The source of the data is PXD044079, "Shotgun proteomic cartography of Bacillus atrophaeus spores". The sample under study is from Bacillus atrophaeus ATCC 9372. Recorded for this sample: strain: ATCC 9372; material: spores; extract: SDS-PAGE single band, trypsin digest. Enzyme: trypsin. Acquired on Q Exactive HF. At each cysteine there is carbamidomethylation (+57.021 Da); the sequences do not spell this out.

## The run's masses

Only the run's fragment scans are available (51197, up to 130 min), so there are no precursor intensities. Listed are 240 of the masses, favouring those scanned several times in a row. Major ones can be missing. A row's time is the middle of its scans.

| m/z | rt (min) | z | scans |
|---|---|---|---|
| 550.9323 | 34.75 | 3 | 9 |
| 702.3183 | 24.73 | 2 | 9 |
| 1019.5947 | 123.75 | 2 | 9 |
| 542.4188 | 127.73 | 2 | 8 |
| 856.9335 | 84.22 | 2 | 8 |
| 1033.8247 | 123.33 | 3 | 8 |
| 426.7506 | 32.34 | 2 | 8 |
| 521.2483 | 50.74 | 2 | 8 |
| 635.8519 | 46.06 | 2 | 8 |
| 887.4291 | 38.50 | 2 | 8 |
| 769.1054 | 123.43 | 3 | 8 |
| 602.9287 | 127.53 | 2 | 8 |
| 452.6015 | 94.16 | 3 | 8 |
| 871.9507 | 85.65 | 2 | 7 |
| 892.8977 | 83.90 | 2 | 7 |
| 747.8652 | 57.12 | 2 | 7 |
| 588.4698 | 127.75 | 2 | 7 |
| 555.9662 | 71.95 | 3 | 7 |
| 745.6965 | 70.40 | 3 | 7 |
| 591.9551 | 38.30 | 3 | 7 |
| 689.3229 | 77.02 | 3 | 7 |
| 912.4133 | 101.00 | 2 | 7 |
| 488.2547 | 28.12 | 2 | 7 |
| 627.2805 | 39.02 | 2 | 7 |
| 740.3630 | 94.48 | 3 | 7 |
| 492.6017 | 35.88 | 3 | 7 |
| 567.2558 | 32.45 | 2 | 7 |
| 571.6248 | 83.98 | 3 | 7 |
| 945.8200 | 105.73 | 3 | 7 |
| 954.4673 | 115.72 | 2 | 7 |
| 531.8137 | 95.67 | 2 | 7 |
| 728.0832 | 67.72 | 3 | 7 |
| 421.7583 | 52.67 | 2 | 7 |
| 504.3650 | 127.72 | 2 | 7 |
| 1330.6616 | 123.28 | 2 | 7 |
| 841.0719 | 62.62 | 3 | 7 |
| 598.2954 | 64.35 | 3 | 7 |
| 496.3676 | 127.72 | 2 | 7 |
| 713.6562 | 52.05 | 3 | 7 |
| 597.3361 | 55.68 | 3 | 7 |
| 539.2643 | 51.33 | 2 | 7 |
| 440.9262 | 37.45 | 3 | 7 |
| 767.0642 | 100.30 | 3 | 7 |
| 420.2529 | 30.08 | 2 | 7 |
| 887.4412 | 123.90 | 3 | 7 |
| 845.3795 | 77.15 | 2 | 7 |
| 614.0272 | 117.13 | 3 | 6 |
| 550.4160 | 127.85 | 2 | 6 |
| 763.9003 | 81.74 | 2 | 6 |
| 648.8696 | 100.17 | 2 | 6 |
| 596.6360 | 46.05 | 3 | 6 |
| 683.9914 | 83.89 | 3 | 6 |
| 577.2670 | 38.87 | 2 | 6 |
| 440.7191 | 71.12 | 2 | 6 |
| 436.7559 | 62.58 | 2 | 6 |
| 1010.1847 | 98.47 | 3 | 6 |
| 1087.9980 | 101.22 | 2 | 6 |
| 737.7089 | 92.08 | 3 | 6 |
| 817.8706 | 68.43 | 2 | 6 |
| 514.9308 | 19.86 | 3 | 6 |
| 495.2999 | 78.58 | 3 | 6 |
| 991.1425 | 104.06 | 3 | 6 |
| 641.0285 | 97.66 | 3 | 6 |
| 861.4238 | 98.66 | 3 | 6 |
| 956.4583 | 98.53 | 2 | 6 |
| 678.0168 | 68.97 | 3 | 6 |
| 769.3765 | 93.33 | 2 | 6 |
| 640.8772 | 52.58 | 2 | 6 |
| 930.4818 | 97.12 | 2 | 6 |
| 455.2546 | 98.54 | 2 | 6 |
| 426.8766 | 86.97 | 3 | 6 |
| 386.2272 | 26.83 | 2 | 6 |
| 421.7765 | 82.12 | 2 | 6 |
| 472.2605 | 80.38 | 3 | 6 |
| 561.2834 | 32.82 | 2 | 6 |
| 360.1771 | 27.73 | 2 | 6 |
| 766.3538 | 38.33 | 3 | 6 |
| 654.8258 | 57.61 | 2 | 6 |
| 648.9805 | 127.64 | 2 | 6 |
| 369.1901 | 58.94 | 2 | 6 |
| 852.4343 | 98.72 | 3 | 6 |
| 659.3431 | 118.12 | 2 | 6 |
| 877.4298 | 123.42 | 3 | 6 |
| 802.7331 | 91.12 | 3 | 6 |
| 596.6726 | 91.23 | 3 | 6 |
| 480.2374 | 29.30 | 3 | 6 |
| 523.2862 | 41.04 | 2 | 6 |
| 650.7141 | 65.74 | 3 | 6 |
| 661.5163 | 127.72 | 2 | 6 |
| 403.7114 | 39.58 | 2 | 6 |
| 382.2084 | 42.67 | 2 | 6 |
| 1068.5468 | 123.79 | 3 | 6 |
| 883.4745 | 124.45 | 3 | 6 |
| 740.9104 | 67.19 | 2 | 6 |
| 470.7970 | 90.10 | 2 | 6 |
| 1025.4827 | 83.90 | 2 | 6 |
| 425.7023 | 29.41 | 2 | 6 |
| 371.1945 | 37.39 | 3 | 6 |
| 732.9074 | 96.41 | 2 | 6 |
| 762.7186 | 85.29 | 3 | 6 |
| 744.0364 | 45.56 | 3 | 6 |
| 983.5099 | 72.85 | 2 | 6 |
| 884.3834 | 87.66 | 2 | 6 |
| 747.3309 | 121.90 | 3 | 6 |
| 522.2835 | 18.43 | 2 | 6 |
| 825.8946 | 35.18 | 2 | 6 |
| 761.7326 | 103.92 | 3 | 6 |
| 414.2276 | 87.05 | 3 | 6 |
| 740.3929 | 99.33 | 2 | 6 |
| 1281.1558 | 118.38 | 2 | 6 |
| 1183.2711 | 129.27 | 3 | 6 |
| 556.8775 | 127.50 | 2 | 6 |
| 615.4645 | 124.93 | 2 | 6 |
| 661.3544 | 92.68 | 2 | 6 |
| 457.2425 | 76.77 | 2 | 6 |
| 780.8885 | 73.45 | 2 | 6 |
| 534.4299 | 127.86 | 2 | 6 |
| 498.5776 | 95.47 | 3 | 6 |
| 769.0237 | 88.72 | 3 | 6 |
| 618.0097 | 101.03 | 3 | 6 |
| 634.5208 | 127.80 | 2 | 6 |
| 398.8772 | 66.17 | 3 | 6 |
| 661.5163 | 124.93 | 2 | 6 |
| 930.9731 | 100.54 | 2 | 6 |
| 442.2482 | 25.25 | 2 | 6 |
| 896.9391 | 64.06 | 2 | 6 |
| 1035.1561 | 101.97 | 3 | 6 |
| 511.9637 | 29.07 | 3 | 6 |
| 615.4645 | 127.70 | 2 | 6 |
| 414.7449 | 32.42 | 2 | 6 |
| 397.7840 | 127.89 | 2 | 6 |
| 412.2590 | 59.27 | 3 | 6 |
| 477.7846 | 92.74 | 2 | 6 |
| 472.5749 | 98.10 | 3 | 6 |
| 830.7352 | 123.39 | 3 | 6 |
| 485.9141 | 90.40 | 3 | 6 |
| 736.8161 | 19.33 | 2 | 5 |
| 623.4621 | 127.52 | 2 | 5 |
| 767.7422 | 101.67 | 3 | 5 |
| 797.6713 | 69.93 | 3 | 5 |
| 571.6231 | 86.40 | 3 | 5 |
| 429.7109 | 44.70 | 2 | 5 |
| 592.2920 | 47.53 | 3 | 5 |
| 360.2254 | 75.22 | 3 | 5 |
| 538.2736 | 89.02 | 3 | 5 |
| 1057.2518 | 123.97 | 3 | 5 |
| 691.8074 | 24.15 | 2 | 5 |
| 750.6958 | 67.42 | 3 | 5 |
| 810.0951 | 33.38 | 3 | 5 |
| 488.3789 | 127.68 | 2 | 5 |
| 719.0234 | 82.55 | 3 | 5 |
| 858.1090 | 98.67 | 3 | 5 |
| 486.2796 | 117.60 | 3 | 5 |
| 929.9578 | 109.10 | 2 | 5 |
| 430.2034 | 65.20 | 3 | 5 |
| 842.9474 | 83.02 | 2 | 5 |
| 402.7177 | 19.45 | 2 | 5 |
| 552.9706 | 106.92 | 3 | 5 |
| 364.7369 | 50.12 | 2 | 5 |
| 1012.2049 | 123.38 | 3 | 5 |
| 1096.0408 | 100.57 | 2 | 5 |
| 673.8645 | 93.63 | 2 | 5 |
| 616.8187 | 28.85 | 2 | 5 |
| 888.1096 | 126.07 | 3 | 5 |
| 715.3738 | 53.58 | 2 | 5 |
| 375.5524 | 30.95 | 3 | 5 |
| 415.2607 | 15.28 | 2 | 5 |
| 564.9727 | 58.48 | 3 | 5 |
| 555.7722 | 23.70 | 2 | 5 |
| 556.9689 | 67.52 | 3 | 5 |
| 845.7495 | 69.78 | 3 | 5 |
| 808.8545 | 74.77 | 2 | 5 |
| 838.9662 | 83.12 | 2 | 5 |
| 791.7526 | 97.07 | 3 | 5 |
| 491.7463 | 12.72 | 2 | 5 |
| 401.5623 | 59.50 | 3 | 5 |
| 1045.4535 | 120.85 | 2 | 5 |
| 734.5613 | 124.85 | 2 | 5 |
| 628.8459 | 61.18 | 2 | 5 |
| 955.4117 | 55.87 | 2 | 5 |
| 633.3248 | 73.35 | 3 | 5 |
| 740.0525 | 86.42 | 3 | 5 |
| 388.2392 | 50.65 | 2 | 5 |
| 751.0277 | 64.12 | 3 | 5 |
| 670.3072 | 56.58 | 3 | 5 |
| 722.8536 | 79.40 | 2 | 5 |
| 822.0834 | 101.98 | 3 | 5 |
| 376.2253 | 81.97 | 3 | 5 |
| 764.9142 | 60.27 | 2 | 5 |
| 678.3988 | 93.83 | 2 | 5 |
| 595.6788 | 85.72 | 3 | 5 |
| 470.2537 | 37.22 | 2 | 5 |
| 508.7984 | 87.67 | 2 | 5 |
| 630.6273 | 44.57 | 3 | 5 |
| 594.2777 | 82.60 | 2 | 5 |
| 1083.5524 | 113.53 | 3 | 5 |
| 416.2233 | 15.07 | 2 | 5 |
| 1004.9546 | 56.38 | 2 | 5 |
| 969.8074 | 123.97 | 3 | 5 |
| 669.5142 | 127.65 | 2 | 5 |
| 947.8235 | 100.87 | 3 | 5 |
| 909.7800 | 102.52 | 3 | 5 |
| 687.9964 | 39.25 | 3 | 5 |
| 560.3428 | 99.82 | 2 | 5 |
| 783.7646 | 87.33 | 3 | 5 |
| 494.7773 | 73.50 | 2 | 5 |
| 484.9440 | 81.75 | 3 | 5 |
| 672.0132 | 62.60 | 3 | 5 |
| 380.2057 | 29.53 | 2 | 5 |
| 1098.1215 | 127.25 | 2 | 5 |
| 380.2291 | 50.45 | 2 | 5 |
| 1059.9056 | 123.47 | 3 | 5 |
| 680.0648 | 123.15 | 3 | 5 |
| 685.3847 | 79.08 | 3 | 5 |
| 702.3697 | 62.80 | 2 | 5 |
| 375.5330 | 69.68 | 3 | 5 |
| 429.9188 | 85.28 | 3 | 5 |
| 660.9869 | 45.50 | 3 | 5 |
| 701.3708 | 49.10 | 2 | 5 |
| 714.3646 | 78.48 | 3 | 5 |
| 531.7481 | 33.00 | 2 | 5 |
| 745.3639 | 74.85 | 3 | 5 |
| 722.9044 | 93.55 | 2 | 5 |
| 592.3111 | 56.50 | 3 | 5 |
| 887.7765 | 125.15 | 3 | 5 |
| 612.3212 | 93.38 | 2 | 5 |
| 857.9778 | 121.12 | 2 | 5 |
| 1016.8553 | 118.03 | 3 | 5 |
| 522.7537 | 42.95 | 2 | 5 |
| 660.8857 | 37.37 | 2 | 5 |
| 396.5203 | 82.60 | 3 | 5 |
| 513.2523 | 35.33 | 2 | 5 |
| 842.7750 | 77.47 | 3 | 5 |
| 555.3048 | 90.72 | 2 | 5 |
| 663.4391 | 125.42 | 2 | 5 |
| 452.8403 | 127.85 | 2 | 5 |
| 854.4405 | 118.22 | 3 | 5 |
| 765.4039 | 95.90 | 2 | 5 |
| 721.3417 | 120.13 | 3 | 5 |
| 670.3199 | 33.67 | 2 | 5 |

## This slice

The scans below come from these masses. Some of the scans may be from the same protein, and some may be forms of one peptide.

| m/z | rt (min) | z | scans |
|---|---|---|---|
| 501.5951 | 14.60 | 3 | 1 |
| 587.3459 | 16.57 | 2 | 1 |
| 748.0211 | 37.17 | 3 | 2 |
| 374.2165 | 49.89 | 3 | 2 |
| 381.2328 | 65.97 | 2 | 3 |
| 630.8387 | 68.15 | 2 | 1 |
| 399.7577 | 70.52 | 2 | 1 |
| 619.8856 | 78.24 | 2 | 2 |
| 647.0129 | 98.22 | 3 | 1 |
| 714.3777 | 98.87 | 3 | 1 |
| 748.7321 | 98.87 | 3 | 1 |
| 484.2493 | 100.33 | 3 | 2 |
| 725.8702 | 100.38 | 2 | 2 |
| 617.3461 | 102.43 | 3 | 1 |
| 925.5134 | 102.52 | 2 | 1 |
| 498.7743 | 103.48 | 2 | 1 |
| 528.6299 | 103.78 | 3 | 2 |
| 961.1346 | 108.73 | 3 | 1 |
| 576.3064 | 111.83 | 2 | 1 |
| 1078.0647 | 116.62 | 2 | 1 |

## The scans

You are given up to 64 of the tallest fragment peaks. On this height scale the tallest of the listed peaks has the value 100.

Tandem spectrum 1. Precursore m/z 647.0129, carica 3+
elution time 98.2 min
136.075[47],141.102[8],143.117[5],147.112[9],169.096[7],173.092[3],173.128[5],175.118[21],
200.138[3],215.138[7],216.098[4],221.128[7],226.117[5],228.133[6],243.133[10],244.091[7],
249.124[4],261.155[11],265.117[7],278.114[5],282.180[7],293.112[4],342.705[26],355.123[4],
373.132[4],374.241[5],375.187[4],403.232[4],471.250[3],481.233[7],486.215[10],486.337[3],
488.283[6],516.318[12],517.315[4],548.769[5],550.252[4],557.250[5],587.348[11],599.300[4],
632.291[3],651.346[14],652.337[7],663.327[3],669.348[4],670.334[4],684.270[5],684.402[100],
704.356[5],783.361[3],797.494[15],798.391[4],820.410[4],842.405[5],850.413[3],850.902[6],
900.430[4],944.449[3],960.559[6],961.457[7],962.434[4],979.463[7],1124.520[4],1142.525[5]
Annotated peaks: 684.402 -> y6; 136.075 -> Imm-Y; 342.705 -> y6 2+; 175.118 -> y1; 797.494 -> y7; 516.318 -> y4; 587.348 -> y5; 243.133 -> int EL; 141.102 -> int PA-CO; 961.457 -> b8-H2O; 282.180 -> int LPA; 265.117 -> a2; 215.138 -> int EL-CO; 979.463 -> b8; 169.096 -> int PA; 481.233 -> b8-H2O 2+; 960.559 -> y8; 1142.525 -> b9; 550.252 -> b4; 293.112 -> b2; 1124.520 -> b9-H2O; 216.098 -> int SQ; 962.434 -> b8-NH3; 403.232 -> y3; 663.327 -> b5
Matches:
1) YEKELSQTYLPALLDR, 99%
From: DUF445 family protein (BATR1942_02515, A0ABM5LUG1)

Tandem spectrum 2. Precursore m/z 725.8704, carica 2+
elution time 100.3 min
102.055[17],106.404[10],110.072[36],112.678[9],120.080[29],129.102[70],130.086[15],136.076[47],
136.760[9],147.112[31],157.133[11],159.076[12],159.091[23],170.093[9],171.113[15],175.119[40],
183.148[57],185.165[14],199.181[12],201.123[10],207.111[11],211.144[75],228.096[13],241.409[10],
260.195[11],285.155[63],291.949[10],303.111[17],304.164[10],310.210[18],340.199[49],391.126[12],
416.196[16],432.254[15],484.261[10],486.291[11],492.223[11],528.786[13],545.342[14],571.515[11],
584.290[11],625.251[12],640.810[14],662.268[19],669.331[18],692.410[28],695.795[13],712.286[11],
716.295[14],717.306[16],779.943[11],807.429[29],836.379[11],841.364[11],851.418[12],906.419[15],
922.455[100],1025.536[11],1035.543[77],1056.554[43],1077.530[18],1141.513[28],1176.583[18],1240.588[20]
Annotated peaks: 922.455 -> y7; 1035.543 -> y8; 285.155 -> b3; 175.119 -> y1; 120.080 -> Imm-F; 807.429 -> y6; 692.410 -> y5; 669.331 -> y11 2+; 303.111 -> int GNM; 102.055 -> Imm-E; 416.196 -> b4; 432.254 -> y3; 906.419 -> b8; 171.113 -> b2; 545.342 -> y4; 640.810 -> y10 2+; 304.164 -> y2
Matches:
1) LGNMIDDFLKER, 99%
From: DUF445 family protein (BATR1942_02515, A0ABM5LUG1)

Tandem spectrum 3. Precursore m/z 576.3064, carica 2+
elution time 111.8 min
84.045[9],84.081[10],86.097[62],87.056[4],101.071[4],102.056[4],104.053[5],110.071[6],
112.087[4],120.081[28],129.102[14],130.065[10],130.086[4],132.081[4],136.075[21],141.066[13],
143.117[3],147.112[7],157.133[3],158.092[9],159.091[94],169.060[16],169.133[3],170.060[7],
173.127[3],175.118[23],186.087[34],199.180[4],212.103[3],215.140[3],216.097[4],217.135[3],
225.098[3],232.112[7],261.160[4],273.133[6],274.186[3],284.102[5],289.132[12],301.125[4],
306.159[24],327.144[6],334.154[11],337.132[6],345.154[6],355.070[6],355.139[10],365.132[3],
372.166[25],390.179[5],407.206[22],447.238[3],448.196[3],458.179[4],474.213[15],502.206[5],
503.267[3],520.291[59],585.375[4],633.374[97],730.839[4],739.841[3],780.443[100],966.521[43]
Annotated peaks: 780.443 -> y6; 633.374 -> y5; 159.091 -> Imm-W; 86.097 -> Imm-L/I; 520.291 -> y4; 966.521 -> y7; 186.087 -> b2; 120.081 -> Imm-F; 372.166 -> b3; 306.159 -> y2; 175.118 -> y1; 407.206 -> y3; 169.060 -> b2-NH3; 289.132 -> y2-NH3; 334.154 -> int WF; 355.139 -> b3-NH3; 158.092 -> a2; 390.179 -> y3-NH3; 502.206 -> b4-NH3; 104.053 -> Imm-M; 261.160 -> int FI; 87.056 -> Imm-N; 112.087 -> Imm-R-NH3; 215.140 -> int LT; 448.196 -> int NWF; 447.238 -> int WFI; 503.267 -> y4-NH3
Matches:
1) ANWFILTMR, 99%
From: serine-type D-Ala-D-Ala carboxypeptidase (BATR1942_18660, A0ABM5M3G3)

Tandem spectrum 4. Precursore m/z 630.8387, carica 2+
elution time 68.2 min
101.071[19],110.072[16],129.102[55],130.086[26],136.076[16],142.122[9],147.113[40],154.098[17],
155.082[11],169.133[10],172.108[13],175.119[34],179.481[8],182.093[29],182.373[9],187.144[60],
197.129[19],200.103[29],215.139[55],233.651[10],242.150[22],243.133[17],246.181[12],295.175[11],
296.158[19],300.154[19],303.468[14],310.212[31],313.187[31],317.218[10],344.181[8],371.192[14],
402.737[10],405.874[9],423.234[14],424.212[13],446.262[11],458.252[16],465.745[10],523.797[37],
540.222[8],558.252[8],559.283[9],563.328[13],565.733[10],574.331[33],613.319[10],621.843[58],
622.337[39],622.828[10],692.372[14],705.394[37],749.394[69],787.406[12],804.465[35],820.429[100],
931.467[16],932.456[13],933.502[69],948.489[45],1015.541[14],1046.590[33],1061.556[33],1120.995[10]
Annotated peaks: 820.429 -> y7; 749.394 -> y6; 948.489 -> y8; 175.119 -> y1; 313.187 -> b3; 182.093 -> b2-H2O; 200.103 -> b2; 242.150 -> int LQ; 296.158 -> b3-NH3; 101.071 -> a1; 931.467 -> y8-NH3; 423.234 -> b4-H2O; 692.372 -> y5; 172.108 -> a2; 563.328 -> y4; 295.175 -> b3-H2O; 465.745 -> y8-H2O 2+
Matches:
1) QALQAGEQFIR, 99%
From: DUF445 family protein (BATR1942_02515, A0ABM5LUG1)
Apparently also in the isolation window: LTIEVMKEAVK (2+, m/z 630.87): 147.113 -> y1; 215.139 -> b2; 246.181 -> y2; 317.218 -> y3; 446.262 -> y4; 705.394 -> y6; 804.465 -> y7; 933.502 -> y8; 1015.541 -> b9; 1046.590 -> y9

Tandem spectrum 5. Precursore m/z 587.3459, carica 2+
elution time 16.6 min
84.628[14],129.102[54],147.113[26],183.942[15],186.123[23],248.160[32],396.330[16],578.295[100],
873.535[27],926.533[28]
Annotated peaks: 129.102 -> y1-H2O; 248.160 -> y2; 926.533 -> b9; 873.535 -> y8; 147.113 -> y1; 186.123 -> b2
Matches:
1) GKDKEVGIVTK, 90%
From: serine-type D-Ala-D-Ala carboxypeptidase (BATR1942_18660, A0ABM5M3G3)

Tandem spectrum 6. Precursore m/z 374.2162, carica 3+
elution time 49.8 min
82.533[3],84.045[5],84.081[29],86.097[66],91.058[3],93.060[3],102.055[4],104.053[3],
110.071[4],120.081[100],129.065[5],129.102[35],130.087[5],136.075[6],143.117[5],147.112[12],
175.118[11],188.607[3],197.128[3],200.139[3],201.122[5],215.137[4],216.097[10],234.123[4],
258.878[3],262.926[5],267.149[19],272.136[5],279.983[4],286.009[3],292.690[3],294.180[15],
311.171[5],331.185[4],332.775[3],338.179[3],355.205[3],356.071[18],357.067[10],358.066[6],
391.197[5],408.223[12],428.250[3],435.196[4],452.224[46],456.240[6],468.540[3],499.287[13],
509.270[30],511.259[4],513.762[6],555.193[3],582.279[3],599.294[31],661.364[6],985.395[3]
Annotated peaks: 120.081 -> Imm-F; 86.097 -> Imm-L/I; 129.102 -> y1-H2O; 509.270 -> y4; 84.081 -> Imm-K-NH3; 294.180 -> y2; 499.287 -> b5; 408.223 -> y3; 147.112 -> y1; 216.097 -> int TN; 661.364 -> y6-H2O; 84.045 -> Imm-E-H2O; 311.171 -> b3-H2O; 130.087 -> y1-NH3; 391.197 -> y3-NH3; 215.137 -> int LT; 102.055 -> Imm-E; 331.185 -> y6-H2O 2+; 197.128 -> int LT-H2O; 428.250 -> int KELG; 200.139 -> b2
Matches:
1) AKELGLTNFK, 99%
From: serine-type D-Ala-D-Ala carboxypeptidase (BATR1942_18660, A0ABM5M3G3)

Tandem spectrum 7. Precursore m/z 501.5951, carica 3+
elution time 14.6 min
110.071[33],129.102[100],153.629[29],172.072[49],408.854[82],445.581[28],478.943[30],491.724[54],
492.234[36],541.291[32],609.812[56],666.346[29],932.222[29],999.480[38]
Annotated peaks: 129.102 -> y1-H2O; 609.812 -> y10 2+; 172.072 -> b2; 110.071 -> Imm-H; 541.291 -> y9 2+; 666.346 -> y11 2+
Matches:
1) GNIHTGRFDETKK, 90%
From: serine-type D-Ala-D-Ala carboxypeptidase (BATR1942_18660, A0ABM5M3G3)

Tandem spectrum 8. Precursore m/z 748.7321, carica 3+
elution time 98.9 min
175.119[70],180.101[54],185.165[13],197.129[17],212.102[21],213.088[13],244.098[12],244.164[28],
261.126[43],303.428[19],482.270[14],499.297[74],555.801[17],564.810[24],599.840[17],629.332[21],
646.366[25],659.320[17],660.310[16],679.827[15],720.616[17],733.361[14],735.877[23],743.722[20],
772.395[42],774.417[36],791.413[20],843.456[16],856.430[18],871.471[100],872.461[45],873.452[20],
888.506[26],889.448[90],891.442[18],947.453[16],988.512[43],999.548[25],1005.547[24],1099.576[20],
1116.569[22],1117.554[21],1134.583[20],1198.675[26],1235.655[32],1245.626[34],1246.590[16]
Annotated peaks: 871.471 -> b7; 889.448 -> y7; 499.297 -> y4; 175.119 -> y1; 988.512 -> y8; 772.395 -> b6; 774.417 -> y6; 1245.626 -> y10; 999.548 -> b8; 646.366 -> y5; 564.810 -> b9 2+; 735.877 -> b12 2+; 1116.569 -> y9; 629.332 -> y5-NH3; 791.413 -> b13-NH3 2+; 873.452 -> b14 2+; 659.320 -> b5; 197.129 -> int PV; 555.801 -> b9-H2O 2+; 482.270 -> y4-NH3
Matches:
1) MRLEEIVKEQVDQFPVQR, 99%
From: DUF445 family protein (BATR1942_02515, A0ABM5LUG1)

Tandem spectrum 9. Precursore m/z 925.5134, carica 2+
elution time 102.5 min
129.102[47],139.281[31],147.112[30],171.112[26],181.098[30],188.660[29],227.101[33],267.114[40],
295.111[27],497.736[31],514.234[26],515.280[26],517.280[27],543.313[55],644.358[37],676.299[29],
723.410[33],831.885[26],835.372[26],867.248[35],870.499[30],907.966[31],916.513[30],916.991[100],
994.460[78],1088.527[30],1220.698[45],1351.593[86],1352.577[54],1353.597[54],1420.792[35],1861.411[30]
Annotated peaks: 916.991 -> p-NH3 2+; 543.313 -> y5; 129.102 -> y1-H2O; 1220.698 -> y11; 644.358 -> y6; 1420.792 -> y13; 916.513 -> p-H2O 2+; 147.112 -> y1; 514.234 -> b5-NH3
Matches:
1) QMGLTVVNHLLTPEGIK, 90%
From: DUF445 family protein (BATR1942_02515, A0ABM5LUG1)

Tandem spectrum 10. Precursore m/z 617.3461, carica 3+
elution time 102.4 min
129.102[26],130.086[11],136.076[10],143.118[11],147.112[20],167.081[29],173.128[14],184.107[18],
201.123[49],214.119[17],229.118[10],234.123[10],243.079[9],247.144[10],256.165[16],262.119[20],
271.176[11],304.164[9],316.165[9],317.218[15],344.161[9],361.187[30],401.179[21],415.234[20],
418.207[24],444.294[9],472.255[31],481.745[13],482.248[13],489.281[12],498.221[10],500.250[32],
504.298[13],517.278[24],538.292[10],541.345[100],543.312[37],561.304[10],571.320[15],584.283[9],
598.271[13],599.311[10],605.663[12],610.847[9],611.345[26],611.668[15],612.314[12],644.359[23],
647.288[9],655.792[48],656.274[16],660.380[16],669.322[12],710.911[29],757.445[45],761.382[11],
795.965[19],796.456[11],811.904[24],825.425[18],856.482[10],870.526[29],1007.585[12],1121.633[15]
The same neutral mass as scan 9, in a different charge state and at about the same time. Shared peaks include that scan's y1, y5 and y6.
Annotated peaks: 757.445 -> y7; 543.312 -> y5; 710.911 -> y13 2+; 870.526 -> y8; 129.102 -> y1-H2O; 611.345 -> p-H2O 3+; 644.359 -> y6; 147.112 -> y1; 795.965 -> y15 2+; 825.425 -> b8-H2O; 660.380 -> y12 2+; 1121.633 -> y10; 611.668 -> p-NH3 3+; 317.218 -> y3; 482.248 -> b9-H2O 2+ 13C; 481.745 -> b9-H2O 2+; 504.298 -> y9 2+; 612.314 -> b6-H2O; 1007.585 -> y9; 130.086 -> y1-NH3; 538.292 -> b10-H2O 2+; 610.847 -> y11 2+; 243.079 -> b2-NH3
Matches:
1) QMGLTVVNHLLTPEGIK, 99%
From: DUF445 family protein (BATR1942_02515, A0ABM5LUG1)

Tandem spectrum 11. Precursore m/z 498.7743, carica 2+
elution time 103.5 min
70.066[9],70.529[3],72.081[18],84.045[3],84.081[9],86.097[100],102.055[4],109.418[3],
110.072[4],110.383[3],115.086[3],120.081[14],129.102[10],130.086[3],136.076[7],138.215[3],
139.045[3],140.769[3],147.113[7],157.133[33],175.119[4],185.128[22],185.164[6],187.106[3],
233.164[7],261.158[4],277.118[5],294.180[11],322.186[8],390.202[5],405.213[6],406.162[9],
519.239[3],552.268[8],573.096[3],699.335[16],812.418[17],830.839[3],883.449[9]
Annotated peaks: 86.097 -> Imm-L/I; 157.133 -> a2; 185.128 -> b2; 812.418 -> y6; 699.335 -> y5; 120.081 -> Imm-F; 294.180 -> y2; 129.102 -> y1-H2O; 883.449 -> y7; 84.081 -> Imm-K-NH3; 406.162 -> int FEE; 552.268 -> y4; 233.164 -> int LF-CO; 147.113 -> y1; 405.213 -> y3-H2O; 390.202 -> int LFE; 277.118 -> int FE; 261.158 -> int LF; 102.055 -> Imm-E; 84.045 -> Imm-E-H2O; 130.086 -> y1-NH3
Matches:
1) LALFEEFK, 99%
From: L-rhamnose isomerase (rhaA, A0ABN3ZCZ2)

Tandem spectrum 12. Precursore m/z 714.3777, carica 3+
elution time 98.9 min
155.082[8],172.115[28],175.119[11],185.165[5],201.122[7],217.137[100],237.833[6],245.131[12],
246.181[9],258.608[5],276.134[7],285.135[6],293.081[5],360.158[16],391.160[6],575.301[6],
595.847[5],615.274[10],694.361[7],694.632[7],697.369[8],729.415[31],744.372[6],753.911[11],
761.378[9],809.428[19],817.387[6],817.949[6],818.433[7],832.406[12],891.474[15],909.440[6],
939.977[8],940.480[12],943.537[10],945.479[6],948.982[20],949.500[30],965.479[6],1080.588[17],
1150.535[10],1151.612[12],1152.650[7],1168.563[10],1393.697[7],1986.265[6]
Annotated peaks: 217.137 -> a2; 729.415 -> y7; 948.982 -> y17 2+; 809.428 -> y15-NH3 2+; 1080.588 -> y10; 360.158 -> b3; 891.474 -> y16 2+; 940.480 -> y17-NH3 2+; 245.131 -> b2; 1151.612 -> y11; 753.911 -> y14 2+; 943.537 -> y9; 246.181 -> y2; 697.369 -> y13 2+; 939.977 -> y17-H2O 2+; 276.134 -> int FQ; 391.160 -> int DFQ; 817.949 -> y15 2+
Matches:
1) MIDFQINQAHTLPLGSEVK, 90%
From: YlqD (BATR1942_05795, A0ABM5LWG3)

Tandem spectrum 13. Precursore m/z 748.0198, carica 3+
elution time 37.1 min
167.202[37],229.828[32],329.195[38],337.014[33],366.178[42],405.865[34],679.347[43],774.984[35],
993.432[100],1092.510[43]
Annotated peaks: 993.432 -> y9; 679.347 -> b6; 1092.510 -> y10; 366.178 -> b3
Matches:
1) DLHGKQPEGTSVDEESEVSAK, 60%
From: serine-type D-Ala-D-Ala carboxypeptidase (BATR1942_18660, A0ABM5M3G3), if the peptide is right

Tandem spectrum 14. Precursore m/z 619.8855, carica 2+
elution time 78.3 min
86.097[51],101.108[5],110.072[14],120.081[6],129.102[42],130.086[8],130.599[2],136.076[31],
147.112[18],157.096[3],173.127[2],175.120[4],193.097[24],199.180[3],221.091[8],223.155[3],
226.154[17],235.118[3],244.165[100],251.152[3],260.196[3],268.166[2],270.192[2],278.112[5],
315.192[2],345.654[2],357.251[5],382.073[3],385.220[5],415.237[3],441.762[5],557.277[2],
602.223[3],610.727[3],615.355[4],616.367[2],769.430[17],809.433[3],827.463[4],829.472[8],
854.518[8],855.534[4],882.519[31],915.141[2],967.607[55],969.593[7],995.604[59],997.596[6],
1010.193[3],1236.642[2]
Annotated peaks: 244.165 -> y2; 995.604 -> b9; 967.607 -> a9; 86.097 -> Imm-L/I; 129.102 -> y1-H2O; 882.519 -> b8; 147.112 -> y1; 769.430 -> b7; 226.154 -> y2-H2O; 854.518 -> y8-H2O; 130.086 -> y1-NH3; 120.081 -> Imm-F; 385.220 -> b7 2+; 101.108 -> Imm-K; 357.251 -> y3; 441.762 -> b8 2+; 615.355 -> b5; 270.192 -> b2; 268.166 -> int PGL
Matches:
1) RIPFTPGLIPK, 99%
From: DUF445 family protein (BATR1942_02515, A0ABM5LUG1)

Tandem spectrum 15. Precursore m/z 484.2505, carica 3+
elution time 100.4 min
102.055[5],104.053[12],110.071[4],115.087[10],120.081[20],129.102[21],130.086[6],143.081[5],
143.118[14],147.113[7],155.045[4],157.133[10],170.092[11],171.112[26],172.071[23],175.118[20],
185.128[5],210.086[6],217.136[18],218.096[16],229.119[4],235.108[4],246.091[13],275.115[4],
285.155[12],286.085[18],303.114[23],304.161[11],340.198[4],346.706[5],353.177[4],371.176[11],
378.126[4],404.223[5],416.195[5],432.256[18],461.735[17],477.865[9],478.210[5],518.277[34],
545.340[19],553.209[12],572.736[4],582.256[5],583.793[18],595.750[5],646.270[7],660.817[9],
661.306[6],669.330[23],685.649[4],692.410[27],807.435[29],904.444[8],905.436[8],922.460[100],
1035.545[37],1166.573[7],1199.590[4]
Same neutral mass as scan 2, at another charge and at about the same time. The peaks in common include that scan's y2, y3, y4, y5, y6, y7, y8 and y11 2+.
Annotated peaks: 922.460 -> y7; 1035.545 -> y8; 518.277 -> y8 2+; 807.435 -> y6; 692.410 -> y5; 171.112 -> b2; 303.114 -> int GNM; 669.330 -> y11 2+; 172.071 -> int GN; 175.118 -> y1; 120.081 -> Imm-F; 545.340 -> y4; 432.256 -> y3; 583.793 -> y9 2+; 461.735 -> y7 2+; 218.096 -> int NM-CO; 143.118 -> a2; 246.091 -> int NM; 104.053 -> Imm-M; 285.155 -> b3; 304.161 -> y2; 660.817 -> y11-NH3 2+; 904.444 -> y7-H2O; 905.436 -> y7-NH3; 404.223 -> y6 2+; 416.195 -> b4; 346.706 -> y5 2+; 102.055 -> Imm-E; 229.119 -> int ID
Matches:
1) LGNMIDDFLKER, 99%
From: DUF445 family protein (BATR1942_02515, A0ABM5LUG1)

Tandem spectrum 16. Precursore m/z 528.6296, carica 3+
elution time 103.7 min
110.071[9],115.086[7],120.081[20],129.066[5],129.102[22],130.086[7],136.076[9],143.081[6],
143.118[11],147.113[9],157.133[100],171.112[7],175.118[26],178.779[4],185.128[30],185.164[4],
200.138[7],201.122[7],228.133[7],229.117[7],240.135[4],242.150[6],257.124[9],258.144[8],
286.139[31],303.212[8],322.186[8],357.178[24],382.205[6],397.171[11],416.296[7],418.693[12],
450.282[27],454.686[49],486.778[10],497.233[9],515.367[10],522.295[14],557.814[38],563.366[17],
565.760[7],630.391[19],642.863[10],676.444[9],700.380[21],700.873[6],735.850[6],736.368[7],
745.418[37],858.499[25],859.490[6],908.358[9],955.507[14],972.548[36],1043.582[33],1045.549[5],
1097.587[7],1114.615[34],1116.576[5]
Annotated peaks: 157.133 -> a2; 557.814 -> y10 2+; 745.418 -> y6; 972.548 -> y8; 1114.615 -> y10; 1043.582 -> y9; 286.139 -> int LDG; 185.128 -> b2; 175.118 -> y1; 858.499 -> y7; 357.178 -> b4; 700.380 -> y13 2+; 630.391 -> y5; 955.507 -> y8-NH3; 522.295 -> y9 2+; 143.118 -> int GI-CO; 486.778 -> y8 2+; 642.863 -> y12 2+; 515.367 -> y4; 257.124 -> int AAN; 303.212 -> y2; 201.122 -> int LD-CO; 416.296 -> y3; 228.133 -> int NL; 229.117 -> int LD; 171.112 -> int GI; 200.138 -> y3-NH3 2+; 1097.587 -> y10-NH3; 115.086 -> int AA-CO; 242.150 -> int GIA; 143.081 -> int AA
Matches:
1) ALDGIAANLDDVLKR, 99%
From: DUF445 family protein (BATR1942_02515, A0ABM5LUG1)

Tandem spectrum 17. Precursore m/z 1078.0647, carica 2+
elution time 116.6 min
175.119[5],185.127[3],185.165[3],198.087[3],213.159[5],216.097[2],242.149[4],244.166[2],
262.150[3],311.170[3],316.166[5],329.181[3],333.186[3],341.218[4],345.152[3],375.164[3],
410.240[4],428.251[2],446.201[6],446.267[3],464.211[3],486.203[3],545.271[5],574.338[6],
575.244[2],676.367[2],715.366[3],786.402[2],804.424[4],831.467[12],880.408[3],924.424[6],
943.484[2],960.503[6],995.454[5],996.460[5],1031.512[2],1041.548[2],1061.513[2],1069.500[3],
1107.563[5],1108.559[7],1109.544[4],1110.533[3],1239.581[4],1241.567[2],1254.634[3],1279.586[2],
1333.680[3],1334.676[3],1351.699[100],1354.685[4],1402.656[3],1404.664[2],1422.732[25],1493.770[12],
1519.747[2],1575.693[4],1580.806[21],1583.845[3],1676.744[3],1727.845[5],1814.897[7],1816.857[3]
Annotated peaks: 1351.699 -> y13; 1422.732 -> y14; 1580.806 -> y16; 831.467 -> y9; 1493.770 -> y15; 1108.559 -> y11 13C; 1814.897 -> y18; 574.338 -> y6; 960.503 -> y10; 1107.563 -> y11; 316.166 -> y3-NH3; 213.159 -> b2; 175.119 -> y1; 1727.845 -> y17; 242.149 -> int LQ; 341.218 -> b3; 410.240 -> b4-H2O; 804.424 -> b8; 185.165 -> a2; 185.127 -> int AL; 1334.676 -> y13-NH3; 311.170 -> int LQS-H2O; 715.366 -> b7-H2O; 1333.680 -> y13-H2O; 198.087 -> int QS-H2O; 333.186 -> y3; 329.181 -> int LQS; 262.150 -> y2; 1254.634 -> y12; 446.267 -> y4; 216.097 -> int QS; 428.251 -> b4; 1031.512 -> b10-NH3; 943.484 -> y10-NH3; 786.402 -> b8-H2O
Matches:
1) VLQSFSAAPFFEGTVGALASR, 99%
From: DUF445 family protein (BATR1942_02515, A0ABM5LUG1)

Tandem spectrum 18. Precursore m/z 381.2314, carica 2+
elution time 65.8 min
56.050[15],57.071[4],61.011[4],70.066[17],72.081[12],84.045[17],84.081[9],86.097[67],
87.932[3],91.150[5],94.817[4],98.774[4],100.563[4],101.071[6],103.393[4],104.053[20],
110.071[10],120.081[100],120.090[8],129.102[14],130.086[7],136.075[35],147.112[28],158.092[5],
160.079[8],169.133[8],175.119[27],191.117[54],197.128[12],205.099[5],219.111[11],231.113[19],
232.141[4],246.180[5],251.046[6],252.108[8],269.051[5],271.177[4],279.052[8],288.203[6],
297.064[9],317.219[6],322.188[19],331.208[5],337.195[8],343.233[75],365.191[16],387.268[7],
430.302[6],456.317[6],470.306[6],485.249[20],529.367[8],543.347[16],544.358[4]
Annotated peaks: 120.081 -> Imm-F; 343.233 -> y3; 86.097 -> Imm-L/I; 191.117 -> a2; 147.112 -> y1; 70.066 -> Imm-P; 543.347 -> y5; 129.102 -> y1-H2O; 72.081 -> Imm-V; 197.128 -> int PV; 219.111 -> b2; 84.081 -> Imm-K-NH3; 337.195 -> y6-NH3 2+; 169.133 -> int PV-CO; 130.086 -> y1-NH3; 456.317 -> y4; 246.180 -> y2
Matches:
1) AFSIPVK, 99%
From: serine-type D-Ala-D-Ala carboxypeptidase (BATR1942_18660, A0ABM5M3G3)

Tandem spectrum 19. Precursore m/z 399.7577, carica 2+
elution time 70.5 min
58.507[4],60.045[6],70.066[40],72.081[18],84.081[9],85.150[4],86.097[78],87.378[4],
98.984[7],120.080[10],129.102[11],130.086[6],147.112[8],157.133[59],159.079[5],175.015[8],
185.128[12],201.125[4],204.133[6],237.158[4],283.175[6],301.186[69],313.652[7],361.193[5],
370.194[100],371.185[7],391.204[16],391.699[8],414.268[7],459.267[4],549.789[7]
Annotated peaks: 86.097 -> Imm-L/I; 301.186 -> y3; 157.133 -> a2; 70.066 -> Imm-P; 185.128 -> b2; 129.102 -> y1-H2O; 84.081 -> Imm-K-NH3; 147.112 -> y1; 414.268 -> y4; 60.045 -> Imm-S; 130.086 -> y1-NH3; 283.175 -> y3-H2O; 204.133 -> y2; 201.125 -> int LS
Matches:
1) ALSLIPGK, 99%
From: L-rhamnose isomerase (rhaA, A0ABN3ZCZ2)

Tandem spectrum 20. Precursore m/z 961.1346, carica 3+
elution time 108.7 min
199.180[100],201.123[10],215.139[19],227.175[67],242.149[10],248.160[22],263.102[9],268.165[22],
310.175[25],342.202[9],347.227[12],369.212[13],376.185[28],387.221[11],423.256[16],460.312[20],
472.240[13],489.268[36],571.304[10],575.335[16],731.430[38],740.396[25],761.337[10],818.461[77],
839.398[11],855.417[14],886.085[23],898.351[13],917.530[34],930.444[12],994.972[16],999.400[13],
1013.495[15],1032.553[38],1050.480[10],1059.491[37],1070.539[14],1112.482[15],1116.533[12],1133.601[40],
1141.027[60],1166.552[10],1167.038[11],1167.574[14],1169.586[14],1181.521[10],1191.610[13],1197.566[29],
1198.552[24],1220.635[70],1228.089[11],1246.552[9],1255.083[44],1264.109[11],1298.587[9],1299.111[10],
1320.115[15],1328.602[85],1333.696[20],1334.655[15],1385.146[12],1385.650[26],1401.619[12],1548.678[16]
Annotated peaks: 818.461 -> y8; 1220.635 -> y12; 1133.601 -> y11; 731.430 -> y7; 1032.553 -> y10; 917.530 -> y9; 268.165 -> b3-H2O; 248.160 -> y2; 1333.696 -> y13; 460.312 -> y4; 215.139 -> b2; 575.335 -> y5; 1548.678 -> b14; 369.212 -> b4-H2O; 1401.619 -> b13; 347.227 -> y3; 387.221 -> b4; 1166.552 -> y22 2+; 1181.521 -> b11
Matches:
1) LTATYTGDDKDYGFLSTDVSGVDLVTK, 99%
From: serine-type D-Ala-D-Ala carboxypeptidase (BATR1942_18660, A0ABM5M3G3)

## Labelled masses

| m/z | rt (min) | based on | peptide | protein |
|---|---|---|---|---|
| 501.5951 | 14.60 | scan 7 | GNIHTGRFDETKK | serine-type D-Ala-D-Ala carboxypeptidase (A0ABM5M3G3) |
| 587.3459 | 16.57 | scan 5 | GKDKEVGIVTK | serine-type D-Ala-D-Ala carboxypeptidase (A0ABM5M3G3) |
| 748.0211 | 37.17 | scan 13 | DLHGKQPEGTSVDEESEVSAK (uncertain) | serine-type D-Ala-D-Ala carboxypeptidase (A0ABM5M3G3), if the peptide is right |
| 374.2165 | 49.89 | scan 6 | AKELGLTNFK | serine-type D-Ala-D-Ala carboxypeptidase (A0ABM5M3G3) |
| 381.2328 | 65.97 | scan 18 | AFSIPVK | serine-type D-Ala-D-Ala carboxypeptidase (A0ABM5M3G3) |
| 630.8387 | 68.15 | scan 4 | QALQAGEQFIR | DUF445 family protein (A0ABM5LUG1) |
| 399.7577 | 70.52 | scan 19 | ALSLIPGK | rhaA |
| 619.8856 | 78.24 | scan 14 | RIPFTPGLIPK | DUF445 family protein (A0ABM5LUG1) |
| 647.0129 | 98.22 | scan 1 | YEKELSQTYLPALLDR | DUF445 family protein (A0ABM5LUG1) |
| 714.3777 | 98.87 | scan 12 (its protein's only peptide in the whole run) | MIDFQINQAHTLPLGSEVK | YlqD (A0ABM5LWG3) (rests on one peptide) |
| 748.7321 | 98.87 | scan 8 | MRLEEIVKEQVDQFPVQR | DUF445 family protein (A0ABM5LUG1) |
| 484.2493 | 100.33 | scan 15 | LGNMIDDFLKER | DUF445 family protein (A0ABM5LUG1) |
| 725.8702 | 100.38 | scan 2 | LGNMIDDFLKER | DUF445 family protein (A0ABM5LUG1) |
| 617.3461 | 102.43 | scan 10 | QMGLTVVNHLLTPEGIK | DUF445 family protein (A0ABM5LUG1) |
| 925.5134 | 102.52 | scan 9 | QMGLTVVNHLLTPEGIK | DUF445 family protein (A0ABM5LUG1) |
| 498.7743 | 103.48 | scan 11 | LALFEEFK | rhaA |
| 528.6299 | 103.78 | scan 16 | ALDGIAANLDDVLKR | DUF445 family protein (A0ABM5LUG1) |
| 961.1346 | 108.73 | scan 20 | LTATYTGDDKDYGFLSTDVSGVDLVTK | serine-type D-Ala-D-Ala carboxypeptidase (A0ABM5M3G3) |
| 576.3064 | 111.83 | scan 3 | ANWFILTMR | serine-type D-Ala-D-Ala carboxypeptidase (A0ABM5M3G3) |
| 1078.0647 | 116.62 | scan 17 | VLQSFSAAPFFEGTVGALASR | DUF445 family protein (A0ABM5LUG1) |

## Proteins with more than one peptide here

- Scans 1, 2, 4, 8, 9, 10, 14, 15, 16 and 17: 8 peptides of DUF445 family protein (BATR1942_02515, A0ABM5LUG1). These scans cover residues 42-52, 60-76, 87-97, 186-197 and 270-339 of its 377 residues.
- Scans 3, 5, 6, 7, 18 and 20: 6 peptides of serine-type D-Ala-D-Ala carboxypeptidase (BATR1942_18660, A0ABM5M3G3). These scans cover residues 158-167, 287-299, 331-341, 343-349, 380-406 and 412-420 of its 441 residues. Scan 13 may belong here too.
- Scans 11 and 19: 2 peptides of L-rhamnose isomerase (rhaA, A0ABN3ZCZ2). These scans cover residues 80-87 and 372-379 of its 424 residues.